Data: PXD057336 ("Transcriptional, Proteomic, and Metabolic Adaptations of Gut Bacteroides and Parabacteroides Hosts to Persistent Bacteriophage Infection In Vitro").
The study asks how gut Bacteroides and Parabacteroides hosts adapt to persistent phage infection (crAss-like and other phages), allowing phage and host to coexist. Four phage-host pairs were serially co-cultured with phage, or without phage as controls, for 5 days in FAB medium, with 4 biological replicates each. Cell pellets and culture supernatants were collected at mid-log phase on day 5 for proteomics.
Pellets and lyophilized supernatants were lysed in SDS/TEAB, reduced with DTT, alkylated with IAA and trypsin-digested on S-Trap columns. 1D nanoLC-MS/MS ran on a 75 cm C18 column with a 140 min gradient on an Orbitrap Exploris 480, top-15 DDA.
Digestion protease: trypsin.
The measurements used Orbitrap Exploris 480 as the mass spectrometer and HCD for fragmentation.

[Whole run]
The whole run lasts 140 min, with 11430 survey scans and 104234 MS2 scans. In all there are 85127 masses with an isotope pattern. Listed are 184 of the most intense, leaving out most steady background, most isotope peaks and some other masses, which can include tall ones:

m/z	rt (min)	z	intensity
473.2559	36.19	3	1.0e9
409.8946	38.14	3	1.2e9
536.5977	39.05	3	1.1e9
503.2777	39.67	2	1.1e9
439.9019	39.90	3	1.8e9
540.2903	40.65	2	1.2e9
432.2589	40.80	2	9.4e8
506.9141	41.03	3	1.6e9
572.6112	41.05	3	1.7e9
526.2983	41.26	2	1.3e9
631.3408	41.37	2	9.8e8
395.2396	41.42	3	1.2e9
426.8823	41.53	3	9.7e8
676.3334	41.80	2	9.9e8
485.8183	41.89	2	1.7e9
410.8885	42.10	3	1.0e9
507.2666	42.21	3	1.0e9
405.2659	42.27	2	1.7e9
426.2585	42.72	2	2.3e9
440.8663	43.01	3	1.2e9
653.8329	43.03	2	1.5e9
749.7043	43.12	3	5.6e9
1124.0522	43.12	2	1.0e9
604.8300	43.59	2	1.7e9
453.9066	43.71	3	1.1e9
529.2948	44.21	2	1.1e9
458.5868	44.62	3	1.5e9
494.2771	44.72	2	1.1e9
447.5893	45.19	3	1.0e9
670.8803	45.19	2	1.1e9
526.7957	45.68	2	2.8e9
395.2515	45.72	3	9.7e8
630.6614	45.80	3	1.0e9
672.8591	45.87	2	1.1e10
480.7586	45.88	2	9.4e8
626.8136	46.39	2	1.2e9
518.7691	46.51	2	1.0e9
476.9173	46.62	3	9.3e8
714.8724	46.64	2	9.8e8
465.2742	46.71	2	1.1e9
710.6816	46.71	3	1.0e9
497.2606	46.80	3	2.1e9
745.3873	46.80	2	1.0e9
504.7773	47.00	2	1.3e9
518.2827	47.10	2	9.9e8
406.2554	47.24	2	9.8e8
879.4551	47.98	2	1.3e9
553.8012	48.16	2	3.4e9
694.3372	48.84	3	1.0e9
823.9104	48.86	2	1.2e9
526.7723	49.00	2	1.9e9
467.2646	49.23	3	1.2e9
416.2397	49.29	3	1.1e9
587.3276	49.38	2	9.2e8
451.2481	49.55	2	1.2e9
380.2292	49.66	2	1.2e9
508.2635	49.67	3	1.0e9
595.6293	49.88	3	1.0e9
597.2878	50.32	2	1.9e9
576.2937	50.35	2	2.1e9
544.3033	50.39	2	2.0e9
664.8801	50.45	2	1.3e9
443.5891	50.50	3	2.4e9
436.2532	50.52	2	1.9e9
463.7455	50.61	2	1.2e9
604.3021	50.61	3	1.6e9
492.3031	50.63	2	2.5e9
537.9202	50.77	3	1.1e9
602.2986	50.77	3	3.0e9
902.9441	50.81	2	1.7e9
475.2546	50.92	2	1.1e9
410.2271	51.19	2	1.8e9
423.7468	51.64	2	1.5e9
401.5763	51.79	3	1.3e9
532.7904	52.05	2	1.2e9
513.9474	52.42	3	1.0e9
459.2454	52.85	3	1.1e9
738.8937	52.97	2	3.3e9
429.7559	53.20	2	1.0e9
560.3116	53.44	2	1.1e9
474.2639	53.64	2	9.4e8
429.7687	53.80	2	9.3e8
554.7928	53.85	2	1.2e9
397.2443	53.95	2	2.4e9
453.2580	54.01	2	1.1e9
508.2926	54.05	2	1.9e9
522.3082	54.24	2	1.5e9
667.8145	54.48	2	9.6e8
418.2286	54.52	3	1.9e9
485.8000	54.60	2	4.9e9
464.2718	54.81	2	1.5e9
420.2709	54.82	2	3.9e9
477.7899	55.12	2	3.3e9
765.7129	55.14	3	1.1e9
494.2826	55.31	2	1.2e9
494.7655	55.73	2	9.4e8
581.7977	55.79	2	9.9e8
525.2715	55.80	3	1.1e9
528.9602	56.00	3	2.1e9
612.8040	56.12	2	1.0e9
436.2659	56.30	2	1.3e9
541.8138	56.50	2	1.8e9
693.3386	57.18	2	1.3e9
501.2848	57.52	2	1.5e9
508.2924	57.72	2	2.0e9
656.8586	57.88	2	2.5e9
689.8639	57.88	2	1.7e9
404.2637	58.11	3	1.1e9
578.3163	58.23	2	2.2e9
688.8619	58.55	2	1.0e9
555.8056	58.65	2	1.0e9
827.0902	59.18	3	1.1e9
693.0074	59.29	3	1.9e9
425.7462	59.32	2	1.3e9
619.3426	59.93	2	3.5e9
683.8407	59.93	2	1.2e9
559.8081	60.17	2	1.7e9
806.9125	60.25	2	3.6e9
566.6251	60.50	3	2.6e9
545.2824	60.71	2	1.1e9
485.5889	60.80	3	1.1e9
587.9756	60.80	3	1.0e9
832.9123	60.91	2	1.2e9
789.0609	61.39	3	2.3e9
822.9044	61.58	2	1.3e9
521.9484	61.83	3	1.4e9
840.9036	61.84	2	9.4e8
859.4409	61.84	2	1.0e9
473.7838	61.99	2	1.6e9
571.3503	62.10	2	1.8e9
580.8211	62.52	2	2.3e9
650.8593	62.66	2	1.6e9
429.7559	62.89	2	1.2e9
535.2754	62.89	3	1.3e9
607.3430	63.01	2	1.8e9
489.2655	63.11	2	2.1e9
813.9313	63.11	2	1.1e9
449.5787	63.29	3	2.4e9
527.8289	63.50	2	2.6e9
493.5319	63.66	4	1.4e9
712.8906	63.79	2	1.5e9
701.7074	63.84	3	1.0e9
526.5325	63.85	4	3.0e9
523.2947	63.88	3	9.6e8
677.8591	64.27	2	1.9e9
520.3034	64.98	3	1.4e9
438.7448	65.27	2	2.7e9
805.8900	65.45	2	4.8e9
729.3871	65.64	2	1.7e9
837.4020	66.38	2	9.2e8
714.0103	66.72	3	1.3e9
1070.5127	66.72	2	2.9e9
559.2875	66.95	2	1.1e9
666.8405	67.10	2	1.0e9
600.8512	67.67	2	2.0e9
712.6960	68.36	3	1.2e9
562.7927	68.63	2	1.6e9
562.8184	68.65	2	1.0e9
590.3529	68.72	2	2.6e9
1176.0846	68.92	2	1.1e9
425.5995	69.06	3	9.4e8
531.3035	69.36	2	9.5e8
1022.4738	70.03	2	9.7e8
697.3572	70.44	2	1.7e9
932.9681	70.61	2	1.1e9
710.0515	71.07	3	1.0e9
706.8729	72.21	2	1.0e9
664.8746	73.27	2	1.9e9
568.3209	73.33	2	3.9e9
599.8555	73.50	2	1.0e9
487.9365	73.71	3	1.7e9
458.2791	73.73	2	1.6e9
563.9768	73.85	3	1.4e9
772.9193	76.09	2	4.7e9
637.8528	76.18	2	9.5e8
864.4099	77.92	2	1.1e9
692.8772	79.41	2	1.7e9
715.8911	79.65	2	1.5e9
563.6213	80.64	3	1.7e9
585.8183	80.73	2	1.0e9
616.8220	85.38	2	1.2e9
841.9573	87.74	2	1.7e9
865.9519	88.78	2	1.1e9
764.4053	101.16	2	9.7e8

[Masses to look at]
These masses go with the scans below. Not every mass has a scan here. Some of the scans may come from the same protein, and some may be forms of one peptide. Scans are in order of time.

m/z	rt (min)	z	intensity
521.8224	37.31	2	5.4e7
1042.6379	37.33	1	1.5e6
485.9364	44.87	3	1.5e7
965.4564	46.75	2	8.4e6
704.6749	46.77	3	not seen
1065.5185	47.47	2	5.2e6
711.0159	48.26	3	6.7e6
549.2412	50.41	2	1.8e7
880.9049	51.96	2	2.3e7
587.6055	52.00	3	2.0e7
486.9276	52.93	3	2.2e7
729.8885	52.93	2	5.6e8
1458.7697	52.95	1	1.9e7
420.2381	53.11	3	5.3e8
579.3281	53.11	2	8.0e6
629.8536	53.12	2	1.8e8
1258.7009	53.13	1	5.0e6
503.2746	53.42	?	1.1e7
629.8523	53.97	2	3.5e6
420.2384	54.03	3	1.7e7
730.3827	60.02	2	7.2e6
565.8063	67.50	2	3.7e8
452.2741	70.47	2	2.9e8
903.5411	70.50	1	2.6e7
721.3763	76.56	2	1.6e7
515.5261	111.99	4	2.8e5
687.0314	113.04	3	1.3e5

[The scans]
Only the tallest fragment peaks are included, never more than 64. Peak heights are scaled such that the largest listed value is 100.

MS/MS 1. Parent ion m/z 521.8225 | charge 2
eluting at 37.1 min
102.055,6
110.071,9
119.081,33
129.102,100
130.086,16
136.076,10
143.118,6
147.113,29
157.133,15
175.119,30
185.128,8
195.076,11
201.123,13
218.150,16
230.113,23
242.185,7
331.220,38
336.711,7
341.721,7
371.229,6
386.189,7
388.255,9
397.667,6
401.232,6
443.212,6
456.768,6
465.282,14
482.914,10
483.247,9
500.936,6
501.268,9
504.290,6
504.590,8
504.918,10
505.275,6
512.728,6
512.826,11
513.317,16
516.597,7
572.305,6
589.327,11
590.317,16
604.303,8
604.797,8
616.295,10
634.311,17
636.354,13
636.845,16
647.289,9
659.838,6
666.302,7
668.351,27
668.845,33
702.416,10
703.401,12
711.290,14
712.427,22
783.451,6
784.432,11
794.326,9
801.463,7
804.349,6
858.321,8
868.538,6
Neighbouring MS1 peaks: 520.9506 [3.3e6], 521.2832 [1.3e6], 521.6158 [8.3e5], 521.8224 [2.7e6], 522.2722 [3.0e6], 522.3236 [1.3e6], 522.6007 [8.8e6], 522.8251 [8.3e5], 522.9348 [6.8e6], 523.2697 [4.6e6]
Peak assignments: {"331.220": "y2", "175.119": "y1", "712.427": "b6", "513.317": "precursor-NH3^2", "465.282": "y7^2", "512.826": "precursor-H2O^2", "784.432": "y6-NH3", "801.463": "y6", "336.711": "y5^2", "242.185": "b2", "102.055": "Imm-E", "868.538": "b7", "401.232": "y6^2", "456.768": "y7-NH3^2", "371.229": "b3", "783.451": "y6-H2O"}
Sequences that fit:
* IKELIDRR - secure, 98%
Protein: Propionyl-CoA carboxylase beta chain (DW712_15605, A0A139KY64, Bacteroides intestinalis)

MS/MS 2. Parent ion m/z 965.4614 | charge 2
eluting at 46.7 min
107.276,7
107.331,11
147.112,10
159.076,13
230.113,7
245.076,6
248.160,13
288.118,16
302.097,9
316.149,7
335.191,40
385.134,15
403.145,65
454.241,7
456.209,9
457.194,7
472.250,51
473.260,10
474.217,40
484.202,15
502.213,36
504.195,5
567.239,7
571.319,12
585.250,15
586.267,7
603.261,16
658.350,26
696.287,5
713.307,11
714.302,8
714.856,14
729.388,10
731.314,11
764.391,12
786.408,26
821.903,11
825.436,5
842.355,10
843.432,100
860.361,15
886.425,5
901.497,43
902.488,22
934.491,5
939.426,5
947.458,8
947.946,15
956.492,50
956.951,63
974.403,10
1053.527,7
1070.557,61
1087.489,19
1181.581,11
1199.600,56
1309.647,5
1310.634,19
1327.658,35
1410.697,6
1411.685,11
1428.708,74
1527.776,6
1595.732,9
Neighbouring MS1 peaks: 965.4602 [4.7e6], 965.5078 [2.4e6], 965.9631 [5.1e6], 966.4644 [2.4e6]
Peak assignments: {"843.432": "y9", "1428.708": "y14", "403.145": "b4", "956.951": "precursor-NH3^2", "1070.557": "y11", "1199.600": "y12", "472.250": "y4", "335.191": "y3", "474.217": "a5", "502.213": "b5", "1327.658": "y13", "658.350": "y6", "786.408": "y8", "1310.634": "y13-NH3", "1087.489": "b10", "288.118": "b3", "603.261": "b6", "585.250": "b6-H2O", "860.361": "b8", "484.202": "b5-H2O", "385.134": "b4-H2O", "714.856": "y14^2", "248.160": "y2", "159.076": "b2", "571.319": "y5", "764.391": "y15^2", "821.903": "y16^2", "1411.685": "y14-NH3", "1181.581": "y12-H2O", "713.307": "b7-H2O", "731.314": "b7", "974.403": "b9", "729.388": "y7", "842.355": "b8-H2O", "147.112": "y1", "302.097": "int. GED", "1595.732": "b16", "230.113": "int. TQ", "454.241": "y4-H2O", "316.149": "int. DVT", "1053.527": "y11-NH3", "1410.697": "y14-H2O", "245.076": "int. ED", "1527.776": "y15", "886.425": "y17^2", "1309.647": "y13-H2O"}
Sequences that fit:
* TGEDVTQENLGGASVHSTK - secure, 99%
Protein: Propionyl-CoA carboxylase beta chain (DW712_15605, A0A139KY64, Bacteroides intestinalis)

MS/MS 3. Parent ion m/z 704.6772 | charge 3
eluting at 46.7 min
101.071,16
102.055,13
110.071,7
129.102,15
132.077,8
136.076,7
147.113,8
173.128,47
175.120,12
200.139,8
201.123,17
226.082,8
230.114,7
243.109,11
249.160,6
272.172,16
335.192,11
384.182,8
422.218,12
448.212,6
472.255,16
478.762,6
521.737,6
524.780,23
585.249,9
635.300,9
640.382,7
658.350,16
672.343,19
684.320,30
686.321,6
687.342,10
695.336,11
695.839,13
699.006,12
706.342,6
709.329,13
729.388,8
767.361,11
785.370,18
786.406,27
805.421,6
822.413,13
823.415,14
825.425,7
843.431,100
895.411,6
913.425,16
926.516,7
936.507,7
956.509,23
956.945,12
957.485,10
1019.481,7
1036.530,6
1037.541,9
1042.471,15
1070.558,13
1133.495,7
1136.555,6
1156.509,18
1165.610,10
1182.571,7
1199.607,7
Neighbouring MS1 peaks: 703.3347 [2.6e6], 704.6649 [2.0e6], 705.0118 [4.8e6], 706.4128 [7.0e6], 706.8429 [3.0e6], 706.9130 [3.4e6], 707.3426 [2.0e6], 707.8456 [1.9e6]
Peak assignments: {"843.431": "y9", "173.128": "a2", "684.320": "b7", "786.406": "y8", "956.509": "y10", "785.370": "b8", "1156.509": "b11", "201.123": "b2", "913.425": "b9", "101.071": "Imm-Q", "472.255": "y4", "658.350": "y6", "129.102": "y1-H2O", "1042.471": "b10", "102.055": "Imm-E", "1070.558": "y11", "422.218": "y9^2", "699.006": "precursor-NH3^3", "767.361": "b8-H2O", "335.192": "y3", "585.249": "b6", "147.113": "y1", "729.388": "y7", "230.114": "int. TQ", "110.071": "Imm-H", "1182.571": "y12-NH3", "1199.607": "y12", "825.425": "y9-H2O", "895.411": "b9-H2O", "706.342": "y14-NH3^2", "478.762": "y10^2"}
Sequences that fit:
* TVTGED[Dehydrated]VTQENLGGASVHSTK - outside chance, 35%
* TVT[Dehydrated]GEDVTQENLGGASVHSTK - outside chance, 20%
* TVTGE[Dehydrated]DVTQENLGGASVHSTK - outside chance, 20%
* TVTGEDVT[Dehydrated]QENLGGASVHSTK - outside chance, 15%
The peaks do not settle the modification site.
Protein: Propionyl-CoA carboxylase beta chain (DW712_15605, A0A139KY64, Bacteroides intestinalis)

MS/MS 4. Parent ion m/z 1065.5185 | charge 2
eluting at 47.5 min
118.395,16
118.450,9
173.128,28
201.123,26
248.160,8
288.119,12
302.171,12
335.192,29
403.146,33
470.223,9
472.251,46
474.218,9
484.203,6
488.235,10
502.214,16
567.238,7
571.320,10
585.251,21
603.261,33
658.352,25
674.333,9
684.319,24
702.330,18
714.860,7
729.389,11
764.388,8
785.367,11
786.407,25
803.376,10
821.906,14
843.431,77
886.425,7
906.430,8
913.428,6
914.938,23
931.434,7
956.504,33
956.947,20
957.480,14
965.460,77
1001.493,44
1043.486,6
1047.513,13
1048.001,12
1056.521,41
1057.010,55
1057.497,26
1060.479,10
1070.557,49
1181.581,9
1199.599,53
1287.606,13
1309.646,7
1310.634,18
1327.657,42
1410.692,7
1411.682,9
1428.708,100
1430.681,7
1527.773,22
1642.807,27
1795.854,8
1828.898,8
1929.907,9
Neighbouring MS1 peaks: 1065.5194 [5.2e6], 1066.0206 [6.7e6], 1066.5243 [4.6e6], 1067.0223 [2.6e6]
Relative to scan 2, the neutral mass is about 200.11 Da heavier. Shared peaks include that scan's y12, y13, y14, y14^2, y15, y15^2, y16^2 and y17^2. Moved by the same mass: that scan's b3 to 488.235 (b5 here), b4 to 603.261 (b6 here), b5 to 702.330 (b7 here), b6 to 803.376 (b8 here), b7 to 931.434 (b9 here).
Peak assignments: {"1428.708": "y14", "843.431": "y9", "965.460": "y19^2", "1057.010": "precursor-NH3^2", "1199.599": "y12", "1070.557": "y11", "472.251": "y4", "1327.657": "y13", "1056.521": "precursor-H2O^2", "403.146": "int. TGED", "603.261": "b6", "335.192": "y3", "173.128": "a2", "1642.807": "y16", "201.123": "b2", "658.352": "y6", "786.407": "y8", "684.319": "b7-H2O", "914.938": "y18^2", "1527.773": "y15", "585.251": "b6-H2O", "956.947": "y19-NH3^2", "702.330": "b7", "1310.634": "y13-NH3", "821.906": "y16^2", "1287.606": "b12", "288.119": "int. TGE", "302.171": "b3", "729.389": "y7", "785.367": "b8-H2O", "1060.479": "b10", "571.320": "y5", "803.376": "b8", "488.235": "b5", "1411.682": "y14-NH3", "1929.907": "y19", "1181.581": "y12-H2O", "470.223": "b5-H2O", "674.333": "a7", "1795.854": "b18", "764.388": "y15^2", "248.160": "y2", "906.430": "y18-NH3^2", "714.860": "y14^2", "1309.646": "y13-H2O", "931.434": "b9", "886.425": "y17^2", "1410.692": "y14-H2O", "913.428": "b9-H2O"}
Sequences that fit:
* TVTGEDVTQENLGGASVHSTK - secure, 99%
Protein: Propionyl-CoA carboxylase beta chain (DW712_15605, A0A139KY64, Bacteroides intestinalis)

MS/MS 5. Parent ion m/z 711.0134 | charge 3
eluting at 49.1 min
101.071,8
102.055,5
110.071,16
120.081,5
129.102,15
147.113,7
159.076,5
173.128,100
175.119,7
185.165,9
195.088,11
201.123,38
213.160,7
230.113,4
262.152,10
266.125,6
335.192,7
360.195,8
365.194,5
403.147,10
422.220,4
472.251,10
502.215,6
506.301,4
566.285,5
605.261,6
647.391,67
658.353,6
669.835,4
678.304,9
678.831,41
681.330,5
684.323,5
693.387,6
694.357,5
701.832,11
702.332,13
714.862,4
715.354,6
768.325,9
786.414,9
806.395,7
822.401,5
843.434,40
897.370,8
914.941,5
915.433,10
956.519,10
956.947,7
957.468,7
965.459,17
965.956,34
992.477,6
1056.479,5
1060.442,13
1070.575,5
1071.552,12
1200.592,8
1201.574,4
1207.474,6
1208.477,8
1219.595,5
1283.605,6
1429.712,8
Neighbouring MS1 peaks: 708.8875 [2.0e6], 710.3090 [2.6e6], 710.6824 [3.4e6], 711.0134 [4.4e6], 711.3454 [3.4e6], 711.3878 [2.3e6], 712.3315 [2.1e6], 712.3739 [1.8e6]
Compared with scan 4, this peptide measures about 1.00 Da heavier. Recurring here: scan 4's b2, b7, y3, y4, y6, y8 and y9. Moved by the same mass, divided by the ion's charge: that scan's y11 to 1071.552, y12 to 1200.592, y14 to 1429.712, y14^2 to 715.354, y16^2 to 822.401.
Peak assignments: {"173.128": "a2", "843.434": "y9", "201.123": "b2", "965.956": "y19^2", "110.071": "Imm-H", "129.102": "y1-H2O", "702.332": "b7", "1071.552": "y11", "472.251": "y4", "956.519": "y10", "403.147": "int. TGED", "915.433": "y18^2", "786.414": "y8", "1200.592": "y12", "101.071": "Imm-Q", "1429.712": "y14", "335.192": "y3", "147.113": "y1", "956.947": "y19-H2O^2", "658.353": "y6", "715.354": "y14^2", "822.401": "y16^2", "365.194": "y7^2", "159.076": "int. TG", "102.055": "Imm-E", "684.323": "b7-H2O", "230.113": "int. TQ", "422.220": "y9^2"}
Sequences that fit:
* TVTGEDVTQEN[Deamidated]LGGASVHSTK - probable, 95%
Protein: Propionyl-CoA carboxylase beta chain (DW712_15605, A0A139KY64, Bacteroides intestinalis)

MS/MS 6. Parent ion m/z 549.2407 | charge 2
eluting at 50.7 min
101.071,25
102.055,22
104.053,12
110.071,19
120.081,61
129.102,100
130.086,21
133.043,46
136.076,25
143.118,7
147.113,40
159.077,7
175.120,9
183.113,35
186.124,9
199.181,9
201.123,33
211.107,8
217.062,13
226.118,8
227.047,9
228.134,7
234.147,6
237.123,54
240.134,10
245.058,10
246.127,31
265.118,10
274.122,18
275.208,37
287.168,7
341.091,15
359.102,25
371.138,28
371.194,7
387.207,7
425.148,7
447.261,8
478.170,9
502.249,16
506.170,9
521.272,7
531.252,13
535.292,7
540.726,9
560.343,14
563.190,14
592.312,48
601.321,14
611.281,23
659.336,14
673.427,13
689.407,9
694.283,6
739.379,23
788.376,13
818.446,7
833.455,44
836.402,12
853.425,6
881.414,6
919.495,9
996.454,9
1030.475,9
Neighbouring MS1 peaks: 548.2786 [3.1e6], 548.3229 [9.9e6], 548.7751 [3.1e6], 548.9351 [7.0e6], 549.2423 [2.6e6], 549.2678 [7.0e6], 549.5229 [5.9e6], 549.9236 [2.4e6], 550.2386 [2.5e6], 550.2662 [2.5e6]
Peak assignments: {"129.102": "y1-H2O", "120.081": "Imm-F", "592.312": "y5", "147.113": "y1", "275.208": "y2", "359.102": "b3", "739.379": "y6", "102.055": "Imm-E", "130.086": "y1-NH3", "341.091": "b3-H2O", "563.190": "b5", "217.062": "a2", "104.053": "Imm-M", "836.402": "y7-NH3", "245.058": "b2", "540.726": "precursor-NH3^2", "506.170": "b4", "227.047": "b2-H2O", "535.292": "y4", "853.425": "y7"}
Sequences that fit:
* C[Pyro-carbamidomethyl]TNFGMEKK - favoured, 75%
Protein: Propionyl-CoA carboxylase beta chain (DW712_15605, A0A139KY64, Bacteroides intestinalis), if the peptide is right

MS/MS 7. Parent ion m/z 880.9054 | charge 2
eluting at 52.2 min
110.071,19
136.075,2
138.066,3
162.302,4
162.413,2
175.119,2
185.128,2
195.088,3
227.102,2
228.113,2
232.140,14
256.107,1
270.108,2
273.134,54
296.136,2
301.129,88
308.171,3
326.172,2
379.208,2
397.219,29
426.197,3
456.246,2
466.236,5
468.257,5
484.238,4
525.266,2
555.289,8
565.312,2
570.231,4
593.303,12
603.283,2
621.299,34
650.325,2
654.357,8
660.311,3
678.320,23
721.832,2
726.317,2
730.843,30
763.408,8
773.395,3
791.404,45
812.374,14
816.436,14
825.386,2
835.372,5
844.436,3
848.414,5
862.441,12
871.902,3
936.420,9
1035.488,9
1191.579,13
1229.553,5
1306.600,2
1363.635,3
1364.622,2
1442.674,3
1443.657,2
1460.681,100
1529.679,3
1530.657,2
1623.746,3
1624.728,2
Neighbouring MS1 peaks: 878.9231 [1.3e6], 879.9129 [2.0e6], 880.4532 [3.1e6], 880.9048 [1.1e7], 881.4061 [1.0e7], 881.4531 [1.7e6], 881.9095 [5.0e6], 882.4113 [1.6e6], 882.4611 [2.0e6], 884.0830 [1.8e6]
Peak assignments: {"1460.681": "y15", "301.129": "b2", "273.134": "a2", "730.843": "y15^2", "110.071": "Imm-H", "232.140": "y2", "812.374": "y16^2", "1191.579": "y12", "936.420": "y9", "1035.488": "y10", "835.372": "y8", "570.231": "b5", "1363.635": "y14", "871.902": "precursor-H2O^2", "426.197": "int. PGDGV", "1623.746": "y16", "1529.679": "b15", "1442.674": "y15-H2O", "1443.657": "y15-NH3", "525.266": "int. PGDGVV", "270.108": "int. PGD", "825.386": "b8", "721.832": "y15-H2O^2", "726.317": "b7", "175.119": "y1", "136.075": "Imm-Y", "1306.600": "y13"}
Sequences that fit:
* HYPGDGVVTGC[Carbamidomethyl]GTIDGR - secure, 99%
Protein: Propionyl-CoA carboxylase beta chain (DW712_15605, A0A139KY64, Bacteroides intestinalis)

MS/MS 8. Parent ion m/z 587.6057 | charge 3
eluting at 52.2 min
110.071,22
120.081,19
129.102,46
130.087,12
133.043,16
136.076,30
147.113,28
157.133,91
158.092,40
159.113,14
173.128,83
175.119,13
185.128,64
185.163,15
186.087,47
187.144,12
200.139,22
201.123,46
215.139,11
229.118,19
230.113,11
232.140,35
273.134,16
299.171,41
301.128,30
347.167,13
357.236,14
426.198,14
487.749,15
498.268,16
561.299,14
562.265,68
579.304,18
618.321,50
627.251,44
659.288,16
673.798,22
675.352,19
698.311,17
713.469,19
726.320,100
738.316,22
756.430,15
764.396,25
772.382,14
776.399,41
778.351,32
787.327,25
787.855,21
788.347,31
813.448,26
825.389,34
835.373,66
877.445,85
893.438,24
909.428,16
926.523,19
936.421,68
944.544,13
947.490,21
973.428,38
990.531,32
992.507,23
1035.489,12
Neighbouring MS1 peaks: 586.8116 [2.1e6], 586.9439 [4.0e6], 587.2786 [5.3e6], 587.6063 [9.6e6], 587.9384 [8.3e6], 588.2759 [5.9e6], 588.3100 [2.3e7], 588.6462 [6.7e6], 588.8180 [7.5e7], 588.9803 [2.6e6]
Same neutral mass as scan 7, at another charge and at about the same time. The peaks in common include that scan's b2, b7, b8, y1, y2, y8, y9 and y10.
Peak assignments: {"726.320": "b7", "936.421": "y9", "835.373": "y8", "618.321": "y6", "627.251": "b6", "158.092": "y1-NH3", "232.140": "y2", "825.389": "b8", "778.351": "y7", "136.076": "Imm-Y", "301.128": "b2", "673.798": "y14-NH3^2", "110.071": "Imm-H", "133.043": "Imm-C(cam)", "273.134": "a2", "561.299": "y5", "426.198": "int. PGDGV", "347.167": "y3", "175.119": "y1", "1035.489": "y10"}
Sequences that fit:
* HYPGDGVVTGC[Carbamidomethyl]GTIDGR - secure, 99%
Protein: Propionyl-CoA carboxylase beta chain (DW712_15605, A0A139KY64, Bacteroides intestinalis)
Another precursor seems to contribute: NALTTLPM[Oxidation]GGGK, 2+, precursor 588.31. Ions: y1 147.113, b2 186.087, b3 299.171, y6 562.265, y7 675.352, y8 776.399, y9 877.445, y10 990.531

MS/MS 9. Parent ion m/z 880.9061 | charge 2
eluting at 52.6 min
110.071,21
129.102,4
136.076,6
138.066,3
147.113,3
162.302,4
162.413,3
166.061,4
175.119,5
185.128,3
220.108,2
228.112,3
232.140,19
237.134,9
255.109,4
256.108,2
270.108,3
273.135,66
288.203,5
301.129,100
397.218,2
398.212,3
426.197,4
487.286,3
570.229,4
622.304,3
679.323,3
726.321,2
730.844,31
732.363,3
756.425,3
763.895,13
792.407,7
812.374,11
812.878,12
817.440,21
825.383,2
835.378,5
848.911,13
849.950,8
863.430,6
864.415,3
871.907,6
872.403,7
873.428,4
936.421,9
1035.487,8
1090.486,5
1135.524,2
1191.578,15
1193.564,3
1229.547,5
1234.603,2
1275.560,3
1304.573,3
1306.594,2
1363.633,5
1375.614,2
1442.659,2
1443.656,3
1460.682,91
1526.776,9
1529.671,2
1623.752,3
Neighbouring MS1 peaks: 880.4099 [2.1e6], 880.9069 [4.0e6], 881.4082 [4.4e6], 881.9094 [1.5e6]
Same precursor as scan 7 and at about the same time. Recurring here: that scan's y10, y12, y13, y14, y15, y15^2, y16 and y16^2.
Peak assignments: {"301.129": "b2", "1460.682": "y15", "273.135": "a2", "730.844": "y15^2", "110.071": "Imm-H", "232.140": "y2", "1191.578": "y12", "812.878": "y16^2 M+1", "812.374": "y16^2", "936.421": "y9", "1035.487": "y10", "872.403": "precursor-H2O^2 M+1", "871.907": "precursor-H2O^2", "136.076": "Imm-Y", "835.378": "y8", "1363.633": "y14", "175.119": "y1", "426.197": "int. PGDGV", "570.229": "b5", "1443.656": "y15-NH3", "1623.752": "y16", "270.108": "int. PGD", "825.383": "b8", "726.321": "b7", "1529.671": "b15", "1442.659": "y15-H2O", "1306.594": "y13"}
Sequences that fit:
* HYPGDGVVTGC[Carbamidomethyl]GTIDGR - secure, 99%
Protein: Propionyl-CoA carboxylase beta chain (DW712_15605, A0A139KY64, Bacteroides intestinalis)

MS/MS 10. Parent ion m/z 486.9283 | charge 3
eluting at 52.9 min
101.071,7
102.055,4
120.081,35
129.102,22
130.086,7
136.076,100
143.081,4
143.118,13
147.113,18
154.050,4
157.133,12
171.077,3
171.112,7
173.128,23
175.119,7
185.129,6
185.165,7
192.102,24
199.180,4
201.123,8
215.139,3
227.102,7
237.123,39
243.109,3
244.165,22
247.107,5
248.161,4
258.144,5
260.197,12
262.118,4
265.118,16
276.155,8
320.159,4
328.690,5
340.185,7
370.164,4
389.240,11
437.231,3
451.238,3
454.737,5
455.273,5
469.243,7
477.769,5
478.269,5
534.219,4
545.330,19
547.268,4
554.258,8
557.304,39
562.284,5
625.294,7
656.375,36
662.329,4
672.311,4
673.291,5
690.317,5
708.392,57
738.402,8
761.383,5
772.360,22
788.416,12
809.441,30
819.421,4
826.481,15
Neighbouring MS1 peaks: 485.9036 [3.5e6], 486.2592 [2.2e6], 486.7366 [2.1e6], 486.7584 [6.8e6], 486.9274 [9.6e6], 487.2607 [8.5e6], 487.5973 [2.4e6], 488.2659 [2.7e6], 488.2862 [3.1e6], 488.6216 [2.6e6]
Peak assignments: {"557.304": "y5", "656.375": "y6", "120.081": "Imm-F", "244.165": "y2", "129.102": "y1-H2O", "147.113": "y1", "826.481": "y8", "469.243": "y4-NH3", "101.071": "Imm-Q", "130.086": "y1-NH3", "690.317": "b7", "328.690": "y6^2", "673.291": "b7-NH3", "262.118": "b2", "672.311": "b7-H2O", "662.329": "a7"}
Sequences that fit:
* FNGQSVGIVANQPK - secure, 99%
Protein: Propionyl-CoA carboxylase beta chain (DW712_15605, A0A139KY64, Bacteroides intestinalis)

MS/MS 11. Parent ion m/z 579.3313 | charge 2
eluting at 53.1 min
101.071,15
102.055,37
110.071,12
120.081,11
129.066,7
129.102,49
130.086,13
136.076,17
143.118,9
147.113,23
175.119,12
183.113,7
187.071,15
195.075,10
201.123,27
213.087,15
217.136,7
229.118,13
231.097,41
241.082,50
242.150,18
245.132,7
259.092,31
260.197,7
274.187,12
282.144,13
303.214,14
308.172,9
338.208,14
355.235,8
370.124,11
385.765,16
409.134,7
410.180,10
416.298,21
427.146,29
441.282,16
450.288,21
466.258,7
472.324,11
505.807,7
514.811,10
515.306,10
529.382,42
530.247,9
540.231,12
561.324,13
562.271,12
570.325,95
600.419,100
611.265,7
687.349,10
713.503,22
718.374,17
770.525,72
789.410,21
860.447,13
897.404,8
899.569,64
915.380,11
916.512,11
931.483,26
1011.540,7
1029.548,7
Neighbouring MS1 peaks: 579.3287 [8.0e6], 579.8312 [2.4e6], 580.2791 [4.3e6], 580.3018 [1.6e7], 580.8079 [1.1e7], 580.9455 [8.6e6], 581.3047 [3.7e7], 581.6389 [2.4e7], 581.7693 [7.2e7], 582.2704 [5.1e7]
Peak assignments: {"600.419": "y5", "570.325": "precursor-H2O^2", "770.525": "y7", "899.569": "y8", "241.082": "b2-H2O", "129.102": "y1-H2O", "529.382": "y4", "231.097": "a2", "102.055": "a1", "259.092": "b2", "427.146": "b4-H2O", "147.113": "y1", "713.503": "y6", "416.298": "y3", "450.288": "y8^2", "242.150": "int. GLA", "385.765": "y7^2", "441.282": "y8-H2O^2", "187.071": "int. EG", "303.214": "y2", "130.086": "y1-NH3", "540.231": "b5-H2O", "370.124": "b3-H2O", "514.811": "y9^2", "355.235": "int. GLAL", "505.807": "y9-H2O^2", "611.265": "b6-H2O", "1011.540": "b9"}
Sequences that fit:
* EEEGLALLRK - secure, 99%
Protein: Propionyl-CoA carboxylase beta chain (DW712_15605, A0A139KY64, Bacteroides intestinalis)

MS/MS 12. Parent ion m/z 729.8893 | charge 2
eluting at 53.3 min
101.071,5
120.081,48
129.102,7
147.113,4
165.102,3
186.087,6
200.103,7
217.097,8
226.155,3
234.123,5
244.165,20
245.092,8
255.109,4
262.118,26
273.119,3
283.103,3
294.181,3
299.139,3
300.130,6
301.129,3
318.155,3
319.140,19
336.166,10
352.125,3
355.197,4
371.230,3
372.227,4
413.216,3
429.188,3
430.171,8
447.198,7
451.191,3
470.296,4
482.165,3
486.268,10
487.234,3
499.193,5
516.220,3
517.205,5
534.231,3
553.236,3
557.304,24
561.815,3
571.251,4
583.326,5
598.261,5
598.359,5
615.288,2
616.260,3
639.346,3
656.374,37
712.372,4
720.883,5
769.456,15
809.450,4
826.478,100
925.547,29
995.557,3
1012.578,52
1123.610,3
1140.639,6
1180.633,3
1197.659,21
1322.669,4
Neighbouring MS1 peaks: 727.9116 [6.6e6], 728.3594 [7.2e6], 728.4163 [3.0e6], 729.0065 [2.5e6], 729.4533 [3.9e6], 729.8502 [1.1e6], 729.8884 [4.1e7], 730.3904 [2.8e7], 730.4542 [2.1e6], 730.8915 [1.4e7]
Same neutral mass as scan 10, at another charge and at about the same time. The peaks in common include that scan's b2, y1, y2, y5, y6 and y8.
Peak assignments: {"826.478": "y8", "1012.578": "y10", "120.081": "Imm-F", "656.374": "y6", "925.547": "y9", "262.118": "b2", "557.304": "y5", "1197.659": "y12", "244.165": "y2", "319.140": "b3", "769.456": "y7", "486.268": "y4", "430.171": "b4-NH3", "245.092": "b2-NH3", "129.102": "y1-H2O", "447.198": "b4", "300.130": "int. NGQ", "186.087": "int. GQ", "1140.639": "y11", "720.883": "precursor-H2O^2", "101.071": "Imm-Q", "234.123": "a2", "517.205": "b5-NH3", "372.227": "y3", "809.450": "y8-NH3", "147.113": "y1", "355.197": "y3-NH3", "255.109": "int. GQS-H2O", "1180.633": "y12-NH3", "273.119": "int. GQS", "534.231": "b5", "429.188": "b4-H2O", "1123.610": "y11-NH3", "561.815": "y11-H2O^2", "995.557": "y10-NH3", "516.220": "b5-H2O", "226.155": "y2-H2O", "413.216": "int. VANQ", "639.346": "y6-NH3", "301.129": "b3-H2O", "615.288": "b6-H2O"}
Sequences that fit:
* FNGQSVGIVANQPK - secure, 99%
Protein: Propionyl-CoA carboxylase beta chain (DW712_15605, A0A139KY64, Bacteroides intestinalis)

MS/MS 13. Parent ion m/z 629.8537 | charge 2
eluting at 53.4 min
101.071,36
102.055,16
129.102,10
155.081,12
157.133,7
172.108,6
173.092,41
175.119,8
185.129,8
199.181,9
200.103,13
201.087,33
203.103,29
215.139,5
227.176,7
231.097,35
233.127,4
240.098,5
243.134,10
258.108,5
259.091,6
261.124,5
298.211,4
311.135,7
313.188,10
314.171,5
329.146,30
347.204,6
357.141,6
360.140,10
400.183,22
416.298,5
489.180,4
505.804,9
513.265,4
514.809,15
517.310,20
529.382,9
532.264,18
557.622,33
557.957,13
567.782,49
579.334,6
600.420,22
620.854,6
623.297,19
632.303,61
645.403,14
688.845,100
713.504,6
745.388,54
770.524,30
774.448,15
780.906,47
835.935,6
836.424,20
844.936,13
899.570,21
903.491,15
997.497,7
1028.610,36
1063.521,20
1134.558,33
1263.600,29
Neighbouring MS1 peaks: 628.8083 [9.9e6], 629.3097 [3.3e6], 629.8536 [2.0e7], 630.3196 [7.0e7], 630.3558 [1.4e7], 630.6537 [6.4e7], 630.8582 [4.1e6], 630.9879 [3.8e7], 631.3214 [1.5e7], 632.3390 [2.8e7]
Relative to scan 11, the neutral mass is about 101.04 Da heavier. The two peak together, so the shorter may have broken off the longer in the ion source. Shared peaks include scan 11's y3, y4, y5, y6, y7, y8 and y9^2. Shifted by that mass: scan 11's b2 to 360.140 (b3 here).
Peak assignments: {"1028.610": "y9", "231.097": "b2", "770.524": "y7", "203.103": "a2", "600.420": "y5", "899.570": "y8", "102.055": "Imm-E", "514.809": "y9^2", "129.102": "y1-H2O", "360.140": "b3", "529.382": "y4", "505.804": "y9-H2O^2", "620.854": "precursor-H2O^2", "713.504": "y6", "579.334": "y10^2", "416.298": "y3", "298.211": "int. LAL", "489.180": "b4"}
Sequences that fit:
* TEEEGLALLRK - secure, 99%
Protein: Propionyl-CoA carboxylase beta chain (DW712_15605, A0A139KY64, Bacteroides intestinalis)
Another precursor seems to contribute: AEQAIIEAC[Carbamidomethyl]EEKGLTAR, 3+, precursor 630.32. Ions: y1 175.119, b2 201.087, b3 329.146, y3 347.204, b4 400.183, b5 513.265, y5 517.310, y6 645.403, y7 774.448, y8 903.491, y9 1063.521, y10 1134.558, y11 1263.600

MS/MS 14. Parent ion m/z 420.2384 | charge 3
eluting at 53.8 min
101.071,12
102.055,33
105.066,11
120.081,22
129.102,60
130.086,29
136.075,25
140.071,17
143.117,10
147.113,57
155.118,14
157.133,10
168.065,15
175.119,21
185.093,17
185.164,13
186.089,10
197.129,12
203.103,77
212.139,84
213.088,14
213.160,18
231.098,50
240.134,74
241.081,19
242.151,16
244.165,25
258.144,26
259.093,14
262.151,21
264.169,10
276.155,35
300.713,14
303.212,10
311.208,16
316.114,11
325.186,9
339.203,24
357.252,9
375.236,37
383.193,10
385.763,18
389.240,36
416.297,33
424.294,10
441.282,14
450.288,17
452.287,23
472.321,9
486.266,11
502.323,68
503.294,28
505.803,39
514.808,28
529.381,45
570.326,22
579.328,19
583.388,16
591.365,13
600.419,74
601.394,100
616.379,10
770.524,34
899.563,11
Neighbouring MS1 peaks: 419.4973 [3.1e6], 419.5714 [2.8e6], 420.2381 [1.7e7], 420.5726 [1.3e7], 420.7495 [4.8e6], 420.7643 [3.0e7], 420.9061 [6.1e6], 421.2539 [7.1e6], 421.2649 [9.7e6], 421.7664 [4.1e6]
The same neutral mass as scan 13, in a different charge state and at about the same time. Recurring here: scan 13's b2, y3, y4, y5, y7, y8, y9^2 and y10^2.
Peak assignments: {"203.103": "a2", "600.419": "y5", "129.102": "y1-H2O", "147.113": "y1", "231.098": "b2", "529.381": "y4", "505.803": "y9-H2O^2", "770.524": "y7", "416.297": "y3", "102.055": "Imm-E", "130.086": "y1-NH3", "514.808": "y9^2", "570.326": "y10-H2O^2", "579.328": "y10^2", "385.763": "y7^2", "450.288": "y8^2", "583.388": "y5-NH3", "242.151": "int. GLA", "300.713": "y5^2", "213.088": "b2-H2O", "441.282": "y8-H2O^2", "899.563": "y8", "316.114": "int. EEG", "303.212": "y2", "357.252": "y6^2"}
Sequences that fit:
* TEEEGLALLRK - secure, 99%
Protein: Propionyl-CoA carboxylase beta chain (DW712_15605, A0A139KY64, Bacteroides intestinalis)

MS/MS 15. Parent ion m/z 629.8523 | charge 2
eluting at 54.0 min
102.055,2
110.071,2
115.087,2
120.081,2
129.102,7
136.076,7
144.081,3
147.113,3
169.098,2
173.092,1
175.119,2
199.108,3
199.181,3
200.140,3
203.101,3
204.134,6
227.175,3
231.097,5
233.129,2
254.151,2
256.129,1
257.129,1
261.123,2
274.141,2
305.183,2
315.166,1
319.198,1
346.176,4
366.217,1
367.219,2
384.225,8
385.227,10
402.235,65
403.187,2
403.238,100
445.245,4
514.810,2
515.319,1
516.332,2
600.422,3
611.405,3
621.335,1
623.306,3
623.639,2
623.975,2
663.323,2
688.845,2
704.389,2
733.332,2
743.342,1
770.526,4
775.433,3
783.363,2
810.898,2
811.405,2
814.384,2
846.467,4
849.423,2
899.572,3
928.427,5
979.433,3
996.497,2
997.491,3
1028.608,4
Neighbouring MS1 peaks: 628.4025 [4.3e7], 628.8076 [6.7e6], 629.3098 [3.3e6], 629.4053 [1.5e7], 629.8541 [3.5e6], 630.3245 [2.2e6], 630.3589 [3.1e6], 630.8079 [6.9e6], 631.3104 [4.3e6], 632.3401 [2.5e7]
The same precursor as scan 13. Shared peaks include scan 13's b2, y5, y7, y8, y9 and y9^2.
Peak assignments: {"129.102": "y1-H2O", "231.097": "b2", "1028.608": "y9", "770.526": "y7", "203.101": "a2", "899.572": "y8", "147.113": "y1", "600.422": "y5", "102.055": "Imm-E", "514.810": "y9^2", "621.335": "precursor-NH3^2"}
Sequences that fit:
* TEEEGLALLRK - probable, 90%
Protein: Propionyl-CoA carboxylase beta chain (DW712_15605, A0A139KY64, Bacteroides intestinalis)

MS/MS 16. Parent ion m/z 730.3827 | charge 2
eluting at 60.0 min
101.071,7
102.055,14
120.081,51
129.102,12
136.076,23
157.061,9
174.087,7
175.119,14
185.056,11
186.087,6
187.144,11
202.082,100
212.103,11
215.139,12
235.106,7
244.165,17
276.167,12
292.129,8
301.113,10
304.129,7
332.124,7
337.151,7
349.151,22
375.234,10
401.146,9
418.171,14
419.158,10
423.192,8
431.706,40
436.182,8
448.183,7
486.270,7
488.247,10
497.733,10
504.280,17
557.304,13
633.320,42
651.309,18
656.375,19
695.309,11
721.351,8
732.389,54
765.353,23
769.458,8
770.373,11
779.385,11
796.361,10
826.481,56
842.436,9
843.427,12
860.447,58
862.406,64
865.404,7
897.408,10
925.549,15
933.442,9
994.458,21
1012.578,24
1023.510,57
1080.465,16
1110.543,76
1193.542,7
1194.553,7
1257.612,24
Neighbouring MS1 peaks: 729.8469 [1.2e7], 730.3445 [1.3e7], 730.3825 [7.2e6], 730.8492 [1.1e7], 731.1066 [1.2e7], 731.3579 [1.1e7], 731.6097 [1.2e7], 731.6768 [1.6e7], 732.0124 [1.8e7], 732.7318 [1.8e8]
Compared with scan 12, this peptide measures about 0.99 Da heavier. The peaks in common include that scan's y2, y4, y5, y6, y7, y8, y9 and y10. Shifted by that mass: scan 12's b4 to 448.183.
Peak assignments: {"826.481": "y8", "120.081": "Imm-F", "1012.578": "y10", "656.375": "y6", "244.165": "y2", "925.549": "y9", "557.304": "y5", "129.102": "y1-H2O", "292.129": "a3", "769.458": "y7", "101.071": "Imm-Q", "235.106": "a2", "448.183": "b4", "486.270": "y4"}
Sequences that fit:
* FN[Deamidated]GQSVGIVANQPK - secure, 99%
Protein: Propionyl-CoA carboxylase beta chain (DW712_15605, A0A139KY64, Bacteroides intestinalis)

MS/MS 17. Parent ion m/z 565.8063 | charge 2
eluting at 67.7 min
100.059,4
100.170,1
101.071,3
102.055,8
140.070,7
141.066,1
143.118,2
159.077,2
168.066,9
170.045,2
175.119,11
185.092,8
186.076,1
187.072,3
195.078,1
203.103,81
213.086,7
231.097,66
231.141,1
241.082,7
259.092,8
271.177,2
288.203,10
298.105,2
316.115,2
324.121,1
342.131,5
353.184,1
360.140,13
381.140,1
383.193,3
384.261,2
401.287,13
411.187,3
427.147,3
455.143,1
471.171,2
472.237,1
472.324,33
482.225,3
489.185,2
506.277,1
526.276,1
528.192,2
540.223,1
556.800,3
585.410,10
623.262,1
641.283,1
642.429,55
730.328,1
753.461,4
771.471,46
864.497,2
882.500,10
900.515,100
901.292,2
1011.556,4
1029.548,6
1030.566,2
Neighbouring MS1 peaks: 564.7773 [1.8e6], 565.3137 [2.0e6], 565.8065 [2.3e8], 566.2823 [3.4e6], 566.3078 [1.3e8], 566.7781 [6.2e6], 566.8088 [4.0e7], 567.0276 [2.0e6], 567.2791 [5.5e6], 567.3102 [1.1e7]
Peak assignments: {"900.515": "y8", "203.103": "a2", "231.097": "b2", "642.429": "y6", "771.471": "y7", "472.324": "y4", "360.140": "b3", "401.287": "y3", "175.119": "y1", "882.500": "y8-H2O", "585.410": "y5", "288.203": "y2", "259.092": "int. EE", "102.055": "Imm-E", "241.082": "int. EE-H2O", "213.086": "b2-H2O", "1029.548": "y9", "342.131": "b3-H2O", "753.461": "y7-H2O", "1011.556": "y9-H2O", "187.072": "int. EG", "556.800": "precursor-H2O^2", "159.077": "int. EG-CO", "489.185": "b4", "316.115": "int. EEG", "528.192": "b5-H2O", "271.177": "y2-NH3", "298.105": "int. EEG-H2O", "384.261": "y3-NH3", "471.171": "b4-H2O", "730.328": "b7", "641.283": "b6-H2O", "506.277": "y9-H2O^2"}
Sequences that fit:
* TEEEGLALIR - uncertain, 50%
* TEEEGLALLR - uncertain, 50%
I/L variants: identical fragment masses.
Protein: Propionyl-CoA carboxylase beta chain (DW712_15605, A0A139KY64, Bacteroides intestinalis)

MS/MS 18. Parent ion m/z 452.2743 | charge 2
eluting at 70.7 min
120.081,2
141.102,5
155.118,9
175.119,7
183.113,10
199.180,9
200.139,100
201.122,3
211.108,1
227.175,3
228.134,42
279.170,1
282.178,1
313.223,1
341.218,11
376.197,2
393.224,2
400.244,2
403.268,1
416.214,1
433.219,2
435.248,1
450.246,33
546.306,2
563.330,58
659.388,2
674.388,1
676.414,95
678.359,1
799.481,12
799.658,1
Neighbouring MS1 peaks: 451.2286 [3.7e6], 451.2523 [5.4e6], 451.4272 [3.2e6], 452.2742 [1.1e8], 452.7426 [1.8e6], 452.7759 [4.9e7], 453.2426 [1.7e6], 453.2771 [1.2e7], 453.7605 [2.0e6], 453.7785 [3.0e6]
Peak assignments: {"200.139": "a2", "676.414": "y6", "563.330": "y5", "228.134": "b2", "450.246": "y4", "341.218": "b3", "199.180": "int. II-CO", "175.119": "y1", "227.175": "int. II", "433.219": "y4-NH3", "120.081": "Imm-F", "393.224": "y3", "659.388": "y6-NH3", "376.197": "y3-NH3", "546.306": "y5-NH3", "313.223": "a3", "211.108": "b2-NH3"}
Sequences that fit:
* NIIIGFAR - secure, 99%
Protein: Propionyl-CoA carboxylase beta chain (DW712_15605, A0A139KY64, Bacteroides intestinalis)

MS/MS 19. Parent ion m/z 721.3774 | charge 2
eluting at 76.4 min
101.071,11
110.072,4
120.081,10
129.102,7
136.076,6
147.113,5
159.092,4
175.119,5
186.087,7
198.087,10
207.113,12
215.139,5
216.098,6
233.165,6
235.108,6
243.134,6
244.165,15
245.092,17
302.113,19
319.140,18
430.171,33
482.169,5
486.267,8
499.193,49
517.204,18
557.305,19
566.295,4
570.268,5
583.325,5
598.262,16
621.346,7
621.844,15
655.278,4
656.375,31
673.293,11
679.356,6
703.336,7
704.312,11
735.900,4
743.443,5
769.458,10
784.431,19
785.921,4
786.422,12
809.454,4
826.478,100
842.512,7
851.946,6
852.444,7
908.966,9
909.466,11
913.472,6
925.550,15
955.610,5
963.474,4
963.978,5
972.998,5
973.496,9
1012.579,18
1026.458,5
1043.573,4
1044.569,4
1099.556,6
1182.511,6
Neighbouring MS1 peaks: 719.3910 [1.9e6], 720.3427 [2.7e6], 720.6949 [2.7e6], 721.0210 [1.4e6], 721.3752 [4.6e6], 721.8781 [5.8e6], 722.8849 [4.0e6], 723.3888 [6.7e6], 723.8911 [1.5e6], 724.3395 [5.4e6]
Compared with scan 10, the neutral mass is about 17.02 Da lighter. The peaks in common include scan 10's y1, y2, y5, y6 and y8. Moved by the same mass: scan 10's b2 to 245.092, b7 to 673.293.
Peak assignments: {"826.478": "y8", "499.193": "b5-H2O", "430.171": "b4", "656.375": "y6", "557.305": "y5", "302.113": "b3", "517.204": "b5", "1012.579": "y10", "245.092": "b2", "598.262": "b6-H2O", "925.550": "y9", "244.165": "y2", "673.293": "b7", "101.071": "Imm-Q", "198.087": "int. QS-H2O", "769.458": "y7", "120.081": "Imm-F", "486.267": "y4", "129.102": "y1-H2O", "186.087": "int. GQ", "216.098": "int. QS", "147.113": "y1", "809.454": "y8-NH3", "655.278": "b7-H2O"}
Sequences that fit:
* FN[Ammonia-loss]GQSVGIVANQPK - uncertain, 55%
* FNGQ[Ammonia-loss]SVGIVANQPK - outside chance, 15%
The peaks do not settle the modification site.
Protein: Propionyl-CoA carboxylase beta chain (DW712_15605, A0A139KY64, Bacteroides intestinalis), if the peptide is right

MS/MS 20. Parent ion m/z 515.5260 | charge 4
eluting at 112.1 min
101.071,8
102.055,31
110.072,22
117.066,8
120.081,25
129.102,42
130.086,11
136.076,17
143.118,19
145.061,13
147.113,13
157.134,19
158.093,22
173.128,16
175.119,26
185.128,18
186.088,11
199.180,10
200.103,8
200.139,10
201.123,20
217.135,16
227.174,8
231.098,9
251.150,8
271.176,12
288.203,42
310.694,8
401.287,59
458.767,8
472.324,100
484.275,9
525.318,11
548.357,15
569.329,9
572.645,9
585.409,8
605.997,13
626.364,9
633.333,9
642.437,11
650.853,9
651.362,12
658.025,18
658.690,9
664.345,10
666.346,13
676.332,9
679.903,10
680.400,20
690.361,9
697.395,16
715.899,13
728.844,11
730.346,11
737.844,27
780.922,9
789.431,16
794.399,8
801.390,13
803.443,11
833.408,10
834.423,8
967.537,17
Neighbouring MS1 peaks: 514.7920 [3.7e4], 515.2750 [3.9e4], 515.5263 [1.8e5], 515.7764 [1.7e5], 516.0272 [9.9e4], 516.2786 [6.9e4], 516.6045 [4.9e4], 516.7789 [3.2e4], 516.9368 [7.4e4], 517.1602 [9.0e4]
Peak assignments: {"472.324": "y4", "401.287": "y3", "288.203": "y2", "102.055": "Imm-E", "737.844": "b14^2", "175.119": "y1", "120.081": "Imm-F", "158.093": "y1-NH3", "110.072": "Imm-H", "201.123": "int. VT", "157.134": "int. LA-CO", "185.128": "int. LA", "658.025": "y18^3", "789.431": "y14^2", "173.128": "int. VT-CO", "605.997": "y16^3", "801.390": "b8", "715.899": "y13^2", "145.061": "b2", "271.176": "y2-NH3", "728.844": "b14-H2O^2", "642.437": "y6", "730.346": "b7", "199.180": "int. LI-CO", "200.139": "int. AK", "780.922": "y14-NH3^2", "231.098": "int. TE", "585.409": "y5", "117.066": "a2", "227.174": "int. LI"}
Sequences that fit:
* SGVTHFTAKTEEEGLALIR - uncertain, 50%
* SGVTHFTAKTEEEGLALLR - uncertain, 50%
I/L variants: identical fragment masses.
Protein: Propionyl-CoA carboxylase beta chain (DW712_15605, A0A139KY64, Bacteroides intestinalis)

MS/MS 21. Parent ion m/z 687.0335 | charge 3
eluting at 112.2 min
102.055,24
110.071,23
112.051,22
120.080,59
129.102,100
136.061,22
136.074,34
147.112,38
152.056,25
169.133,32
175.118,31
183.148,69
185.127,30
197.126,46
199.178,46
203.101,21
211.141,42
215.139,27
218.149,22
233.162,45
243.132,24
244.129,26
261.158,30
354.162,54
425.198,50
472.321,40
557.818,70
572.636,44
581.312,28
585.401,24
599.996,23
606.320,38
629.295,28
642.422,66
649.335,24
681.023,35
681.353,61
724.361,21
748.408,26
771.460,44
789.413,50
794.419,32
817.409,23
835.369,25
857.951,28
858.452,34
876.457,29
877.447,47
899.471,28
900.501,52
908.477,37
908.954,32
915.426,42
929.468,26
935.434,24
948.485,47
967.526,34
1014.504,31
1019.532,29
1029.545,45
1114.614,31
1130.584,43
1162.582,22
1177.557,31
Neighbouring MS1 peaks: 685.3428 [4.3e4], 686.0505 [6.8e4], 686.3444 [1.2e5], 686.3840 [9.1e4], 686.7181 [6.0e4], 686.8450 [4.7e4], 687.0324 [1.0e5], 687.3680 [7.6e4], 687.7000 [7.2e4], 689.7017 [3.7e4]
Peak assignments: {"642.422": "y6", "681.353": "precursor-NH3^3", "120.080": "Imm-F", "900.501": "y8", "789.413": "y14^2", "877.447": "b17-H2O^2", "1029.545": "y9", "771.460": "y7", "1130.584": "y10", "472.321": "y4", "908.477": "y16^2", "681.023": "precursor-H2O^3", "858.452": "y15^2 M+1", "175.118": "y1", "899.471": "y16-H2O^2", "629.295": "b6", "857.951": "y15^2", "929.468": "b9", "244.129": "b3", "102.055": "Imm-E", "585.401": "y5", "110.071": "Imm-H"}
Sequences that fit:
* SGVTHFTAKTEEEGLALIR - uncertain, 50%
* SGVTHFTAKTEEEGLALLR - uncertain, 50%
I/L variants: identical fragment masses.
Protein: Propionyl-CoA carboxylase beta chain (DW712_15605, A0A139KY64, Bacteroides intestinalis)

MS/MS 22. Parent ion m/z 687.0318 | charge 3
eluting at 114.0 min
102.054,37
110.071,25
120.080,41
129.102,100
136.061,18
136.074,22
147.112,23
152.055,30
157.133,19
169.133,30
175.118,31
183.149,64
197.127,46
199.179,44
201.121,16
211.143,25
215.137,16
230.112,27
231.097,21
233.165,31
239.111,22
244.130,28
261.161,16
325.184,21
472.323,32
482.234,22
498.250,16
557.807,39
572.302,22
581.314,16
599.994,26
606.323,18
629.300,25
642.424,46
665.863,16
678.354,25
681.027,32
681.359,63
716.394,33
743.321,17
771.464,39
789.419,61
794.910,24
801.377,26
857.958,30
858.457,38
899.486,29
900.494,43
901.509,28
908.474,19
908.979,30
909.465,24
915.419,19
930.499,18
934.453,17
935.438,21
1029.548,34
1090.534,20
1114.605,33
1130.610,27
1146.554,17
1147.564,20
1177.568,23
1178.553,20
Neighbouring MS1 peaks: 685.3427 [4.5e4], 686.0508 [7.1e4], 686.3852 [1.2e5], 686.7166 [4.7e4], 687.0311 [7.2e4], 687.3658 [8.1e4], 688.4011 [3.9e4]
Peak assignments: {"681.359": "precursor-NH3^3", "789.419": "y14^2", "642.424": "y6", "900.494": "y8", "120.080": "Imm-F", "771.464": "y7", "858.457": "y15^2 M+1", "102.054": "Imm-E", "1029.548": "y9", "681.027": "precursor-H2O^3", "472.323": "y4", "175.118": "y1", "857.958": "y15^2", "908.979": "y16^2 M+1", "899.486": "y16-H2O^2", "244.130": "b3", "1130.610": "y10", "801.377": "b8", "110.071": "Imm-H", "629.300": "b6", "482.234": "b5", "908.474": "y16^2", "934.453": "b18-NH3^2"}
Sequences that fit:
* SGVTHFTAKTEEEGLALIR - uncertain, 50%
* SGVTHFTAKTEEEGLALLR - uncertain, 50%
I/L variants: identical fragment masses.
Protein: Propionyl-CoA carboxylase beta chain (DW712_15605, A0A139KY64, Bacteroides intestinalis)

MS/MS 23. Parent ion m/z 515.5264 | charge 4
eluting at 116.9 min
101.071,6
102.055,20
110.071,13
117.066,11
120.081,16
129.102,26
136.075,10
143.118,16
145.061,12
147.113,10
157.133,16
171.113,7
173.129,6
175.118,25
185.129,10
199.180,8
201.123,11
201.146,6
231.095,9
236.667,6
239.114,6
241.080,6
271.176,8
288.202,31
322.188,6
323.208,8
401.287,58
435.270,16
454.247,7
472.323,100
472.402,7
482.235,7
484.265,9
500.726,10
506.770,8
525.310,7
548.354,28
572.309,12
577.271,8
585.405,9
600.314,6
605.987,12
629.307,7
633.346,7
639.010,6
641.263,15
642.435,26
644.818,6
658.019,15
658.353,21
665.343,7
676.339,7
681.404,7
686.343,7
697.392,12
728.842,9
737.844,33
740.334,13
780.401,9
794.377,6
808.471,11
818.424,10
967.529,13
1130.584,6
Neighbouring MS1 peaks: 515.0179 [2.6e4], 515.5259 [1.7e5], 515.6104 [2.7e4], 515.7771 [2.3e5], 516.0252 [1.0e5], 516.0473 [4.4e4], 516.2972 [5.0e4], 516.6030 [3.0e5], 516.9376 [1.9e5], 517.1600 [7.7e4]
Peak assignments: {"472.323": "y4", "401.287": "y3", "737.844": "b14^2", "288.202": "y2", "642.435": "y6", "175.118": "y1", "658.353": "y18^3 M+1", "102.055": "Imm-E", "143.118": "int. GL-CO", "157.133": "int. LA-CO", "120.081": "Imm-F", "658.019": "y18^3", "110.071": "Imm-H", "145.061": "b2", "605.987": "y16^3", "572.309": "y15^3", "117.066": "a2", "201.123": "int. VT", "185.129": "int. LA", "728.842": "b14-H2O^2", "231.095": "int. TE", "585.405": "y5", "271.176": "y2-NH3", "506.770": "b10-H2O^2", "171.113": "int. GL", "629.307": "b6", "482.235": "b5", "1130.584": "y10", "644.818": "b12^2", "201.146": "y3^2", "239.114": "int. TH", "794.377": "b15^2", "639.010": "y17^3", "173.129": "int. VT-CO", "236.667": "y4^2"}
Sequences that fit:
* SGVTHFTAKTEEEGLALIR - uncertain, 50%
* SGVTHFTAKTEEEGLALLR - uncertain, 50%
I/L variants: identical fragment masses.
Protein: Propionyl-CoA carboxylase beta chain (DW712_15605, A0A139KY64, Bacteroides intestinalis)

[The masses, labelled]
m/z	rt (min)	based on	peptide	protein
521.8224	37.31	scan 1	IKELIDRR	Propionyl-CoA carboxylase beta chain (A0A139KY64)
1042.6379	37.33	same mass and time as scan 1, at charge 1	IKELIDRR	Propionyl-CoA carboxylase beta chain (A0A139KY64)
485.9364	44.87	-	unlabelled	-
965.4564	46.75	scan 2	TGEDVTQENLGGASVHSTK	Propionyl-CoA carboxylase beta chain (A0A139KY64)
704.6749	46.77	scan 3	TVTGED[Dehydrated]VTQENLGGASVHSTK (site uncertain)	Propionyl-CoA carboxylase beta chain (A0A139KY64)
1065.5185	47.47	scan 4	TVTGEDVTQENLGGASVHSTK	Propionyl-CoA carboxylase beta chain (A0A139KY64)
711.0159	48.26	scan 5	TVTGEDVTQEN[Deamidated]LGGASVHSTK	Propionyl-CoA carboxylase beta chain (A0A139KY64)
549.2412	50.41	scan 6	C[Pyro-carbamidomethyl]TNFGMEKK (uncertain)	Propionyl-CoA carboxylase beta chain (A0A139KY64), if the peptide is right
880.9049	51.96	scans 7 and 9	HYPGDGVVTGC[Carbamidomethyl]GTIDGR	Propionyl-CoA carboxylase beta chain (A0A139KY64)
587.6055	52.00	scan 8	HYPGDGVVTGC[Carbamidomethyl]GTIDGR	Propionyl-CoA carboxylase beta chain (A0A139KY64)
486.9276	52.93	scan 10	FNGQSVGIVANQPK	Propionyl-CoA carboxylase beta chain (A0A139KY64)
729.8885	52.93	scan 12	FNGQSVGIVANQPK	Propionyl-CoA carboxylase beta chain (A0A139KY64)
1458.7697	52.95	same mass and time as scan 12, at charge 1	FNGQSVGIVANQPK	Propionyl-CoA carboxylase beta chain (A0A139KY64)
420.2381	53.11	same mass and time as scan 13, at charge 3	TEEEGLALLRK	Propionyl-CoA carboxylase beta chain (A0A139KY64)
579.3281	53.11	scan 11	EEEGLALLRK	Propionyl-CoA carboxylase beta chain (A0A139KY64)
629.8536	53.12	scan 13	TEEEGLALLRK	Propionyl-CoA carboxylase beta chain (A0A139KY64)
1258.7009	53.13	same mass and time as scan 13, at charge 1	TEEEGLALLRK	Propionyl-CoA carboxylase beta chain (A0A139KY64)
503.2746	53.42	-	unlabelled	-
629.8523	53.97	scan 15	TEEEGLALLRK	Propionyl-CoA carboxylase beta chain (A0A139KY64)
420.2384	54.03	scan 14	TEEEGLALLRK	Propionyl-CoA carboxylase beta chain (A0A139KY64)
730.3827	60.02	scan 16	FN[Deamidated]GQSVGIVANQPK	Propionyl-CoA carboxylase beta chain (A0A139KY64)
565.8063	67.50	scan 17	TEEEGLALIR (I or L uncertain)	Propionyl-CoA carboxylase beta chain (A0A139KY64)
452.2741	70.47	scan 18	NIIIGFAR	Propionyl-CoA carboxylase beta chain (A0A139KY64)
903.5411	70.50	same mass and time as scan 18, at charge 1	NIIIGFAR	Propionyl-CoA carboxylase beta chain (A0A139KY64)
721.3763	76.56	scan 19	FN[Ammonia-loss]GQSVGIVANQPK (uncertain)	Propionyl-CoA carboxylase beta chain (A0A139KY64), if the peptide is right
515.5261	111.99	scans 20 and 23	SGVTHFTAKTEEEGLALIR (I or L uncertain)	Propionyl-CoA carboxylase beta chain (A0A139KY64)
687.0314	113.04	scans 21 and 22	SGVTHFTAKTEEEGLALIR (I or L uncertain)	Propionyl-CoA carboxylase beta chain (A0A139KY64)

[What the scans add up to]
- Scans 1, 2, 3, 4, 5, 7, 8, 9, 10, 11, 12, 13, 14, 15, 16, 17, 18, 20, 21, 22 and 23: 10 peptides of Propionyl-CoA carboxylase beta chain (DW712_15605, A0A139KY64, Bacteroides intestinalis). These scans cover residues 8-15, 71-87, 203-243 and 309-330 of its 517 residues. Scans 6 and 19 may belong here too.